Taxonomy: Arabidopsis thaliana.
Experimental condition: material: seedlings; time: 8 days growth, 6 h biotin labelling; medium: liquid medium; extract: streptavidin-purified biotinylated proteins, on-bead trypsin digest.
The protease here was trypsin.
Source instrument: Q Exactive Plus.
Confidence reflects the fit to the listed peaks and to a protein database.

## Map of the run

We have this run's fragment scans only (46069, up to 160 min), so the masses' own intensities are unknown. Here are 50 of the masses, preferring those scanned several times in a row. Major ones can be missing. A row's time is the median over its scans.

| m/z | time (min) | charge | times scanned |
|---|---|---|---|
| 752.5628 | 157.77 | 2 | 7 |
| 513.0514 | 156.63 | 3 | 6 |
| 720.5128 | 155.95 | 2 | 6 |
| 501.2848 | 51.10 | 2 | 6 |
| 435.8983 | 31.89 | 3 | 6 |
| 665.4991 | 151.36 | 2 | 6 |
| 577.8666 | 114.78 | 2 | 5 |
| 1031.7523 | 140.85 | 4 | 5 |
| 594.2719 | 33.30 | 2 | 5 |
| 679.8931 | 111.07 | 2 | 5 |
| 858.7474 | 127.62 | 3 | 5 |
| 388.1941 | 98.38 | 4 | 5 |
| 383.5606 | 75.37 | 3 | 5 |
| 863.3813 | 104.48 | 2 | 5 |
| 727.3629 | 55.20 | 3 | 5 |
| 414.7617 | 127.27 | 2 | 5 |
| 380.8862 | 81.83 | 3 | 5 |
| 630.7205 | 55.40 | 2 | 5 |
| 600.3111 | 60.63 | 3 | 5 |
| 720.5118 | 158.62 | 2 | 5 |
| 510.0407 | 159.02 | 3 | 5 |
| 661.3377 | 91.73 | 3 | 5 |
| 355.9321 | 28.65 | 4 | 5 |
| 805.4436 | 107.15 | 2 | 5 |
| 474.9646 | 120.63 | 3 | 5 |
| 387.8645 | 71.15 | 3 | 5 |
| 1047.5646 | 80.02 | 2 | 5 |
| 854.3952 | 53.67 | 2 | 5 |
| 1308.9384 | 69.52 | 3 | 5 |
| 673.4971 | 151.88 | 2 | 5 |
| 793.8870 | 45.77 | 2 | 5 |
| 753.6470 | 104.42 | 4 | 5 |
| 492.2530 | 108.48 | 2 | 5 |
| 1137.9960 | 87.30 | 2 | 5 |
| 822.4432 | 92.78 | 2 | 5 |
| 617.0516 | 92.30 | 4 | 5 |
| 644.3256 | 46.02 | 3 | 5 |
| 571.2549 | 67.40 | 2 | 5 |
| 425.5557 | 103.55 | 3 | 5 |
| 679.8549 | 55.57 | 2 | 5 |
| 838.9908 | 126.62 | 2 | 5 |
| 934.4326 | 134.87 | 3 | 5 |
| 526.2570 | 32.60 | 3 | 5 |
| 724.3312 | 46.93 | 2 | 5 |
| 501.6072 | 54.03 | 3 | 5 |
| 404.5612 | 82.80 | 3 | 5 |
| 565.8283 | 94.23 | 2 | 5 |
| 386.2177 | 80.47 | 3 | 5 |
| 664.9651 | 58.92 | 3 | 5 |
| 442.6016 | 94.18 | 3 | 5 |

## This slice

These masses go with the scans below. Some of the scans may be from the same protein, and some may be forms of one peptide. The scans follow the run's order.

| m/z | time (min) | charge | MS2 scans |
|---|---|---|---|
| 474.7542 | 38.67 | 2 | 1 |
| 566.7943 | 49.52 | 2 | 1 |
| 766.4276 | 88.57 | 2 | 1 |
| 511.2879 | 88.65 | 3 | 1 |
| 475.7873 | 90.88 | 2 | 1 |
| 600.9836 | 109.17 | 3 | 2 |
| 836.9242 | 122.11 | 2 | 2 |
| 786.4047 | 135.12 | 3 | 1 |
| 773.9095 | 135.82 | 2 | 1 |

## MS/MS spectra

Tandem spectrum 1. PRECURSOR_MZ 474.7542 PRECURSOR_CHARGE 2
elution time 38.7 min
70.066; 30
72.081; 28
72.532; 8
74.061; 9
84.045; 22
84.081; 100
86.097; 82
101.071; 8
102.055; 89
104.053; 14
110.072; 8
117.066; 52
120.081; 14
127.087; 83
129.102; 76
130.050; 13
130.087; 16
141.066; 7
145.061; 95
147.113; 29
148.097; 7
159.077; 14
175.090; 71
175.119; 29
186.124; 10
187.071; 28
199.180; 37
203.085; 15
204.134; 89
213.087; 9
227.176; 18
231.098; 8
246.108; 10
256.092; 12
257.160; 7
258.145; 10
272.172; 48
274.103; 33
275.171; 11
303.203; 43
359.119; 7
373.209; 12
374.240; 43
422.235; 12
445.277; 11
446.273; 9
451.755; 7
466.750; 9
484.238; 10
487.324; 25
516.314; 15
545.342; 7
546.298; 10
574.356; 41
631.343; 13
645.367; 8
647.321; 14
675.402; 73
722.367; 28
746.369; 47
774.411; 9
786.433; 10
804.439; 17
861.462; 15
Match: SGETSLAVGK
Est. probability: 99%
Protein: Formin-like protein 7 (FH7, Q9XIE0)
Assigned peaks: [(147.113, "y1"), (204.134, "y2"), (303.203, "y3"), (374.240, "y4"), (487.324, "y5"), (574.356, "y6"), (675.402, "y7"), (804.439, "y8"), (861.462, "y9"), (145.061, "b2"), (274.103, "b3"), (129.102, "y1-H2O"), (130.087, "y1-NH3"), (186.124, "y2-H2O"), (786.433, "y8-H2O"), (422.235, "y9-H2O²⁺"), (256.092, "b3-H2O"), (117.066, "a2"), (246.108, "a3"), (159.077, "GE-CO internal"), (187.071, "GE internal"), (213.087, "ET-H2O internal"), (231.098, "ET internal"), (373.209, "TSLA internal"), (72.081, "imm V"), (74.061, "imm T"), (84.045, "imm E-H2O"), (84.081, "imm K-NH3"), (86.097, "imm L/I"), (102.055, "imm E")]
Likely interfering peptide: AMDDAGLQK, 2+, precursor 474.73. Ions: b2 203.085, y2 275.171, y4 445.277, y5 516.314, y6 631.343, y7 746.369

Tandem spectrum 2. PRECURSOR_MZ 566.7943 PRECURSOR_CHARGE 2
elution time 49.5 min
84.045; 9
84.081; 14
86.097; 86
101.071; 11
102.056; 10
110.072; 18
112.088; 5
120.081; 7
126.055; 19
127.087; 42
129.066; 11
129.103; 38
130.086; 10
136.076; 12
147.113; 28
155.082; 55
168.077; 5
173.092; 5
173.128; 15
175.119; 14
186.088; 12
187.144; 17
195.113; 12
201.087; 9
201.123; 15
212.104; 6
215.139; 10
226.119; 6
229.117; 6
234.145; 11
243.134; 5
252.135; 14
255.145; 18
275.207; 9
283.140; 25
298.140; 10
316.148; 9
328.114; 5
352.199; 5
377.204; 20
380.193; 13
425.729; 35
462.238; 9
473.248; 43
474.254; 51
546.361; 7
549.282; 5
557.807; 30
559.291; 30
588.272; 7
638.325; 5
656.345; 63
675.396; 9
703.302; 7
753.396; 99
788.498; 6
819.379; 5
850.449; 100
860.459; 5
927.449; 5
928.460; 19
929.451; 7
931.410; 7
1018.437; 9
Match: GAGPPPPPPMSK
Est. probability: 99%
Protein: Formin-like protein 7 (FH7, Q9XIE0)
Assigned peaks: [(147.113, "y1"), (234.145, "y2"), (462.238, "y4"), (559.291, "y5"), (656.345, "y6"), (753.396, "y7"), (377.204, "y7²⁺"), (850.449, "y8"), (425.729, "y8²⁺"), (474.254, "y9²⁺"), (129.066, "b2"), (186.088, "b3"), (283.140, "b4"), (380.193, "b5"), (129.103, "y1-H2O"), (130.086, "y1-NH3"), (168.077, "b3-H2O"), (101.071, "a2"), (255.145, "a4"), (352.199, "a5"), (127.087, "GP-CO internal"), (155.082, "GP internal"), (195.113, "PP internal"), (226.119, "AGP internal"), (252.135, "GPP internal"), (84.081, "imm K-NH3")]

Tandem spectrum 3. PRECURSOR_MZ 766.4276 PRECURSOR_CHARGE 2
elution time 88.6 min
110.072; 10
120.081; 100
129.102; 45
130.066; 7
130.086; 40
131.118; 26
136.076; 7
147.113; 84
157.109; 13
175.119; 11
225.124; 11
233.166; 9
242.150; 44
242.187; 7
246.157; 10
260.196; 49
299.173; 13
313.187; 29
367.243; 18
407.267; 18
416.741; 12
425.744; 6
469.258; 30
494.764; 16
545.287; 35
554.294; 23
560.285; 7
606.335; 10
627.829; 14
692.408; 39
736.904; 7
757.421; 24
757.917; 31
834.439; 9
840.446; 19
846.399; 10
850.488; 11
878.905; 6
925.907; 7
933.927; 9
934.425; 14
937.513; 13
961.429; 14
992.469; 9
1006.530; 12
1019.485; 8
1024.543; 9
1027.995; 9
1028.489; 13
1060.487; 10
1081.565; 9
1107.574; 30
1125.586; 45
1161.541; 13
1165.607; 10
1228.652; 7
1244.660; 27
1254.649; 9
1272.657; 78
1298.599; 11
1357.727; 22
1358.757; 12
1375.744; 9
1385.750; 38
Match: RPIPLDSASSTFIK
Est. probability: 99%
Protein: Uncharacterized protein (At5g06590, A0A178UL20)
Assigned peaks: [(147.113, "y1"), (260.196, "y2"), (407.267, "y3"), (840.446, "y8"), (1165.607, "y11"), (1375.744, "y13"), (367.243, "b3"), (692.408, "b6"), (850.488, "b8"), (425.744, "b8²⁺"), (937.513, "b9"), (469.258, "b9²⁺"), (1024.543, "b10"), (1125.586, "b11"), (1272.657, "b12"), (1385.750, "b13"), (129.102, "y1-H2O"), (130.086, "y1-NH3"), (242.187, "y2-H2O"), (1357.727, "y13-H2O"), (416.741, "b8-H2O²⁺"), (1006.530, "b10-H2O"), (1107.574, "b11-H2O"), (554.294, "b11-H2O²⁺"), (1254.649, "b12-H2O"), (627.829, "b12-H2O²⁺"), (1244.660, "a12"), (757.421, "p-H2O²⁺"), (757.917, "p-NH3²⁺"), (120.081, "imm F")]

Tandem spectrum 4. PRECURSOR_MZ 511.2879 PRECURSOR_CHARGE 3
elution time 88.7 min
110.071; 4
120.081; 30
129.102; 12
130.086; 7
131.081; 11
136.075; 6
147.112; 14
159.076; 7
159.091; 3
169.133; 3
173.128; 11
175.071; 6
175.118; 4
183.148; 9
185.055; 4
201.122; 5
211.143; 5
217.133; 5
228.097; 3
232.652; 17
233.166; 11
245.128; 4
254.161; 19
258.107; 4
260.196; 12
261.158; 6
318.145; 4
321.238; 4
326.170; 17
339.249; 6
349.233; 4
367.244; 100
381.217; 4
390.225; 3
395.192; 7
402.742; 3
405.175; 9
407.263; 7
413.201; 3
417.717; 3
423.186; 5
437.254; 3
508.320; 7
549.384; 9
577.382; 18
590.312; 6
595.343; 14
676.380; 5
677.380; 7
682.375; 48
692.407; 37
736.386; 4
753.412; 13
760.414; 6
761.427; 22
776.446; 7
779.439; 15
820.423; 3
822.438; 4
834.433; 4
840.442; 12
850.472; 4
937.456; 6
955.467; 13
Same neutral mass as scan 3, in a different charge state and at about the same time. Recurring here: scan 3's b3, b6, b8, y1, y2, y3 and y8.
Match: RPIPLDSASSTFIK
Est. probability: 99%
Protein: Uncharacterized protein (At5g06590, A0A178UL20)
Assigned peaks: [(147.112, "y1"), (260.196, "y2"), (407.263, "y3"), (595.343, "y5"), (682.375, "y6"), (753.412, "y7"), (840.442, "y8"), (955.467, "y9"), (254.161, "b2"), (367.244, "b3"), (232.652, "b4²⁺"), (577.382, "b5"), (692.407, "b6"), (779.439, "b7"), (390.225, "b7²⁺"), (850.472, "b8"), (129.102, "y1-H2O"), (130.086, "y1-NH3"), (736.386, "y7-NH3"), (822.438, "y8-H2O"), (937.456, "y9-H2O"), (349.233, "b3-H2O"), (175.118, "b3-H2O²⁺"), (761.427, "b7-H2O"), (381.217, "b7-H2O²⁺"), (339.249, "a3"), (549.384, "a5"), (131.081, "SA-CO internal"), (159.076, "SA internal"), (175.071, "SS internal"), (183.148, "PI-CO internal"), (211.143, "PI internal"), (233.166, "FI-CO internal"), (261.158, "FI internal"), (326.170, "PLD internal"), (413.201, "PLDS internal"), (423.186, "SSTF internal"), (120.081, "imm F")]

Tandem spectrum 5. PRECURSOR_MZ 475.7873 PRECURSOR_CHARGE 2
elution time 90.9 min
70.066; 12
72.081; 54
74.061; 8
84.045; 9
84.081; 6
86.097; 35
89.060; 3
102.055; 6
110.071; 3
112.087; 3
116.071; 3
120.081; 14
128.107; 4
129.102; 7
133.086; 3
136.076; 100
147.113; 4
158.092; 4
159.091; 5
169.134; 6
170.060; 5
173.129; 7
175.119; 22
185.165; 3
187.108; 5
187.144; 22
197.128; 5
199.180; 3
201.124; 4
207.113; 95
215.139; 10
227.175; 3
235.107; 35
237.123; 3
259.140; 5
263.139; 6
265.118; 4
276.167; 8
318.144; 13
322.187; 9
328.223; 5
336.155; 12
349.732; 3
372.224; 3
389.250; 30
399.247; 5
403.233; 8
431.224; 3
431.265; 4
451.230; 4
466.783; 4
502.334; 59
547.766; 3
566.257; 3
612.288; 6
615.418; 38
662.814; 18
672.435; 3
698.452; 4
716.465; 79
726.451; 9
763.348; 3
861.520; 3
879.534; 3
Match: AYTLLLTR
Est. probability: 99%
Protein: Uncharacterized protein (At5g06590, A0A178UL20)
Assigned peaks: [(175.119, "y1"), (276.167, "y2"), (389.250, "y3"), (502.334, "y4"), (615.418, "y5"), (716.465, "y6"), (879.534, "y7"), (235.107, "b2"), (336.155, "b3"), (158.092, "y1-NH3"), (259.140, "y2-NH3"), (372.224, "y3-NH3"), (698.452, "y6-H2O"), (349.732, "y6-H2O²⁺"), (861.520, "y7-H2O"), (431.265, "y7-H2O²⁺"), (318.144, "b3-H2O"), (431.224, "b4-H2O"), (207.113, "a2"), (466.783, "p-H2O²⁺"), (187.144, "TL-CO internal"), (197.128, "TL-H2O internal"), (199.180, "LL-CO internal"), (215.139, "TL internal"), (227.175, "LL internal"), (237.123, "YT-CO internal"), (265.118, "YT internal"), (328.223, "TLL internal"), (74.061, "imm T"), (86.097, "imm L/I"), (112.087, "imm R-NH3"), (136.076, "imm Y")]

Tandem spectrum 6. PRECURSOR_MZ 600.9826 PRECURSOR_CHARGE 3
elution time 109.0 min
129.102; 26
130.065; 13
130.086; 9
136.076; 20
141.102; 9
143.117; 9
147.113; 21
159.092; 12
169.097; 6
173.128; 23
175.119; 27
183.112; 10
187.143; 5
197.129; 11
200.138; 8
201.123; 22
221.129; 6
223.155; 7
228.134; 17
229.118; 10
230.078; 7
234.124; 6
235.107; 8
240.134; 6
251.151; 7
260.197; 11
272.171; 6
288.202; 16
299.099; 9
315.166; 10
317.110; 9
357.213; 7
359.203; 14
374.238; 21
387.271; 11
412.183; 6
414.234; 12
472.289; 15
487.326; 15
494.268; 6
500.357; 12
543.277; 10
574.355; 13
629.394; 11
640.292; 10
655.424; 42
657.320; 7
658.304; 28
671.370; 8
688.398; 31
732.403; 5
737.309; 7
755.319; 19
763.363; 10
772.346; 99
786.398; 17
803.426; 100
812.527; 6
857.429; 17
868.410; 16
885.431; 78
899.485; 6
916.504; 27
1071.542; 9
Match: KGLDEDNLLDNSLNLK
Est. probability: 99%
Protein: Uncharacterized protein (At5g06590, A0A178UL20)
Assigned peaks: [(147.113, "y1"), (260.197, "y2"), (374.238, "y3"), (487.326, "y4"), (574.355, "y5"), (688.398, "y6"), (803.426, "y7"), (916.504, "y8"), (414.234, "b4"), (543.277, "b5"), (658.304, "b6"), (772.346, "b7"), (885.431, "b8"), (129.102, "y1-H2O"), (130.086, "y1-NH3"), (357.213, "y3-NH3"), (671.370, "y6-NH3"), (786.398, "y7-NH3"), (899.485, "y8-NH3"), (169.097, "b2-NH3"), (141.102, "b3-H2O²⁺"), (640.292, "b6-H2O"), (755.319, "b7-NH3"), (868.410, "b8-NH3"), (173.128, "SL-CO internal"), (183.112, "SL-H2O internal"), (200.138, "NL-CO internal"), (201.123, "SL internal"), (228.134, "NL internal"), (229.118, "LD internal"), (230.078, "DN internal"), (299.099, "DNS-H2O internal"), (315.166, "NSL internal"), (317.110, "DNS internal")]

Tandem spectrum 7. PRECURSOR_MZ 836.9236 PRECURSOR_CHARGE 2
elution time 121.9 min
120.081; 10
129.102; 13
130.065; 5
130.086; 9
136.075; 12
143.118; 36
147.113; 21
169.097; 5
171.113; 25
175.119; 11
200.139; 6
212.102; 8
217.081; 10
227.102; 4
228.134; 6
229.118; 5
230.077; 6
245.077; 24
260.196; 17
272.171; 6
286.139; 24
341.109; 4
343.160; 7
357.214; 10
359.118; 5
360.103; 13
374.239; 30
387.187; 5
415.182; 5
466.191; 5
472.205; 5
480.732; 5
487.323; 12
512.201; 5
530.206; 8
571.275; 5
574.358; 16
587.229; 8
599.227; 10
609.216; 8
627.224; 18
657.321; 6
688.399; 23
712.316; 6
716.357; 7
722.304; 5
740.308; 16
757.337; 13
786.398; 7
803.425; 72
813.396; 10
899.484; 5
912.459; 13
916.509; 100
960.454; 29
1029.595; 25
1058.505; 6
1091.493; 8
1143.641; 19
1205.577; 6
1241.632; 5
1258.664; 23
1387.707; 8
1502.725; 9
Relative to scan 6, the neutral mass is about 128.09 Da lighter. The peaks in common include scan 6's y1, y2, y3, y4, y5, y6, y7 and y8. Moved by the same mass: scan 6's b4 to 286.139 (b3 here), b5 to 415.182 (b4 here), b6 to 530.206 (b5 here), b8 to 757.337 (b7 here).
Match: GLDEDNLLDNSLNLK
Est. probability: 99%
Protein: Uncharacterized protein (At5g06590, A0A178UL20)
Assigned peaks: [(147.113, "y1"), (260.196, "y2"), (374.239, "y3"), (487.323, "y4"), (574.358, "y5"), (688.399, "y6"), (803.425, "y7"), (916.509, "y8"), (1029.595, "y9"), (1143.641, "y10"), (1258.664, "y11"), (1387.707, "y12"), (1502.725, "y13"), (171.113, "b2"), (286.139, "b3"), (415.182, "b4"), (530.206, "b5"), (757.337, "b7"), (129.102, "y1-H2O"), (130.086, "y1-NH3"), (357.214, "y3-NH3"), (786.398, "y7-NH3"), (899.484, "y8-NH3"), (1241.632, "y11-NH3"), (512.201, "b5-H2O"), (627.224, "b6-NH3"), (740.308, "b7-NH3"), (143.118, "a2"), (387.187, "a4"), (200.139, "NL-CO internal"), (217.081, "DE-CO internal"), (228.134, "NL internal"), (229.118, "LD internal"), (230.077, "DN internal"), (245.077, "DE internal"), (341.109, "EDN-H2O internal"), (343.160, "DNL internal"), (359.118, "EDN internal"), (360.103, "DED internal"), (472.205, "EDNL internal")]

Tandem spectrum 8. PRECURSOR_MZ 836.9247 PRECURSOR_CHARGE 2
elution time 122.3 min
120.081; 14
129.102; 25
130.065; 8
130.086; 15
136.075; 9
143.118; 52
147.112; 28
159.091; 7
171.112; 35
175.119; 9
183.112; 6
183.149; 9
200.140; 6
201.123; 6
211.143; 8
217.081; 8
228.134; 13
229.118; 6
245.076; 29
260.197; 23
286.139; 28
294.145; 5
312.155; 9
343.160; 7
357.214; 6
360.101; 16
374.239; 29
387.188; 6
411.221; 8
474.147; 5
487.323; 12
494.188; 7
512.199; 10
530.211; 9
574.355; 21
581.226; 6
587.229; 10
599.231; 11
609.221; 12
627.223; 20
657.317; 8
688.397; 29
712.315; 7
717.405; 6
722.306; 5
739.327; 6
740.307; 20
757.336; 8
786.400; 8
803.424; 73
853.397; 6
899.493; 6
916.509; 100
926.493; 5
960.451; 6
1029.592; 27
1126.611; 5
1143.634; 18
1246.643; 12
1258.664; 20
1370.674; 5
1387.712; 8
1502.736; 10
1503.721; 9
Same precursor as scan 7 and at about the same time. The peaks in common include scan 7's y6, y7, y8, y9, y10, y11, y12 and y13.
Match: GLDEDNLLDNSLNLK
Est. probability: 99%
Protein: Uncharacterized protein (At5g06590, A0A178UL20)
Assigned peaks: [(147.112, "y1"), (260.197, "y2"), (374.239, "y3"), (487.323, "y4"), (574.355, "y5"), (688.397, "y6"), (803.424, "y7"), (916.509, "y8"), (1029.592, "y9"), (1143.634, "y10"), (1258.664, "y11"), (1387.712, "y12"), (1502.736, "y13"), (171.112, "b2"), (286.139, "b3"), (530.211, "b5"), (757.336, "b7"), (129.102, "y1-H2O"), (130.086, "y1-NH3"), (357.214, "y3-NH3"), (786.400, "y7-NH3"), (1126.611, "y10-NH3"), (1370.674, "y12-NH3"), (512.199, "b5-H2O"), (627.223, "b6-NH3"), (739.327, "b7-H2O"), (740.307, "b7-NH3"), (853.397, "b8-NH3"), (143.118, "a2"), (183.112, "SL-H2O internal"), (200.140, "NL-CO internal"), (201.123, "SL internal"), (217.081, "DE-CO internal"), (228.134, "NL internal"), (229.118, "LD internal"), (245.076, "DE internal"), (343.160, "DNL internal"), (360.101, "DED internal"), (474.147, "DEDN internal")]

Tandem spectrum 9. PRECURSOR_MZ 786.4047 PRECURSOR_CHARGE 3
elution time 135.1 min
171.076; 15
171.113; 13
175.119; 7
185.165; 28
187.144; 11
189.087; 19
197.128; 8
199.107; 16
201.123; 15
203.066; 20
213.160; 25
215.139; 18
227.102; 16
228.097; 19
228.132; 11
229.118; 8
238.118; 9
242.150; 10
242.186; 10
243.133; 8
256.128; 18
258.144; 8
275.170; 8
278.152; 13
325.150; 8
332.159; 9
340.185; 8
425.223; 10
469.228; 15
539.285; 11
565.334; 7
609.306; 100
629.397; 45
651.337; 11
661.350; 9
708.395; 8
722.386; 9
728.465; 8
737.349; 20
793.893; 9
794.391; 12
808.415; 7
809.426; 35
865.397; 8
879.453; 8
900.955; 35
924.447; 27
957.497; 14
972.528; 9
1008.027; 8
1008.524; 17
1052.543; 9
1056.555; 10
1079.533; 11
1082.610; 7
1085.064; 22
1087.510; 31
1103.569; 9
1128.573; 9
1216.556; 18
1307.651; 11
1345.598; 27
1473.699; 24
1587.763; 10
Match: TSGPTLTLIKEEYDSLPSFMK
Est. probability: 99%
Protein: Uncharacterized protein (At5g06590, A0A178UL20)
Assigned peaks: [(278.152, "y2"), (425.223, "y3"), (609.306, "y5"), (722.386, "y6"), (809.426, "y7"), (924.447, "y8"), (1087.510, "y9"), (1216.556, "y10"), (1345.598, "y11"), (1473.699, "y12"), (737.349, "y12²⁺"), (793.893, "y13²⁺"), (900.955, "y15²⁺"), (957.497, "y16²⁺"), (1008.027, "y17²⁺"), (1056.555, "y18²⁺"), (1085.064, "y19²⁺"), (1128.573, "y20²⁺"), (189.087, "b2"), (171.076, "b2-H2O"), (228.097, "b3-H2O"), (325.150, "b4-H2O"), (539.285, "b6-H2O"), (171.113, "PT-CO internal"), (187.144, "TL-CO internal"), (197.128, "TL-H2O internal"), (199.107, "PT internal"), (201.123, "SL internal"), (203.066, "DS internal"), (215.139, "TL internal"), (238.118, "GPT-H2O internal"), (242.186, "IK internal"), (256.128, "GPT internal"), (258.144, "KE internal"), (332.159, "PSF internal"), (794.391, "y13²⁺ iso1"), (1008.524, "y17²⁺ iso1")]

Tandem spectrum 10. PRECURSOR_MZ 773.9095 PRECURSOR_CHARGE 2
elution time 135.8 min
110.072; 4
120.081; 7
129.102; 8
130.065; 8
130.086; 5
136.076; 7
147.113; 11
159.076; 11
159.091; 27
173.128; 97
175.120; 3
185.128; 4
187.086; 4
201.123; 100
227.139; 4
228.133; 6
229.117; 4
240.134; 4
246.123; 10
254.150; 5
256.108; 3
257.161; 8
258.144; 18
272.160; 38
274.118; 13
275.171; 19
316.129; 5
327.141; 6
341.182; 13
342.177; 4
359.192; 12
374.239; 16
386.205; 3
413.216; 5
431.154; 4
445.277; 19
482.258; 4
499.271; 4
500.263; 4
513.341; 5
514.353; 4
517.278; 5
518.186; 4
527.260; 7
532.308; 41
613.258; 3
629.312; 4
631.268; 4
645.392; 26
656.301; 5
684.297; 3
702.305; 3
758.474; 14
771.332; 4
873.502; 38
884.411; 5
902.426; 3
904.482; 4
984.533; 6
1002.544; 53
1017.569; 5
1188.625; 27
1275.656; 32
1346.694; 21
Match: SLASWEDLLSAVQK
Est. probability: 99%
Protein: Uncharacterized protein (At5g06590, A0A178UL20)
Assigned peaks: [(147.113, "y1"), (275.171, "y2"), (374.239, "y3"), (445.277, "y4"), (532.308, "y5"), (645.392, "y6"), (758.474, "y7"), (873.502, "y8"), (1002.544, "y9"), (1188.625, "y10"), (1275.656, "y11"), (1346.694, "y12"), (201.123, "b2"), (272.160, "b3"), (359.192, "b4"), (902.426, "b8"), (129.102, "y1-H2O"), (130.086, "y1-NH3"), (257.161, "y2-H2O"), (258.144, "y2-NH3"), (984.533, "y9-H2O"), (254.150, "b3-H2O"), (341.182, "b4-H2O"), (527.260, "b5-H2O"), (656.301, "b6-H2O"), (771.332, "b7-H2O"), (884.411, "b8-H2O"), (173.128, "a2"), (159.076, "AS internal"), (185.128, "LA internal"), (228.133, "VQ internal"), (229.117, "DL internal"), (246.123, "SW-CO internal"), (256.108, "SW-H2O internal"), (274.118, "SW internal"), (316.129, "WE internal"), (386.205, "SAVQ internal"), (431.154, "WED internal"), (518.186, "SWED internal"), (159.091, "imm W")]

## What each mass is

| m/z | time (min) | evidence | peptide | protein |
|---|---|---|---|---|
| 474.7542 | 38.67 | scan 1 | SGETSLAVGK | FH7 |
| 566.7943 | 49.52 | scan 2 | GAGPPPPPPMSK | FH7 |
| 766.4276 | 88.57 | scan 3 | RPIPLDSASSTFIK | Uncharacterized protein (A0A178UL20) |
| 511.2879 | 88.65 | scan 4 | RPIPLDSASSTFIK | Uncharacterized protein (A0A178UL20) |
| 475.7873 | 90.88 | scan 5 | AYTLLLTR | Uncharacterized protein (A0A178UL20) |
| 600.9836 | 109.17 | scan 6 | KGLDEDNLLDNSLNLK | Uncharacterized protein (A0A178UL20) |
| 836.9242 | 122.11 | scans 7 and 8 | GLDEDNLLDNSLNLK | Uncharacterized protein (A0A178UL20) |
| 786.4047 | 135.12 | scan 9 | TSGPTLTLIKEEYDSLPSFMK | Uncharacterized protein (A0A178UL20) |
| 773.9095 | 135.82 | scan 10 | SLASWEDLLSAVQK | Uncharacterized protein (A0A178UL20) |

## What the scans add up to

- Scans 1 and 2: 2 peptides of Formin-like protein 7 (FH7, Q9XIE0). These scans cover residues 418-429 and 445-454 of its 929 residues.
- Scans 3, 4, 5, 6, 7, 8, 9 and 10: 6 peptides of Uncharacterized protein (At5g06590, A0A178UL20). These scans cover residues 33-46, 144-159, 222-256 and 289-296 of its 314 residues.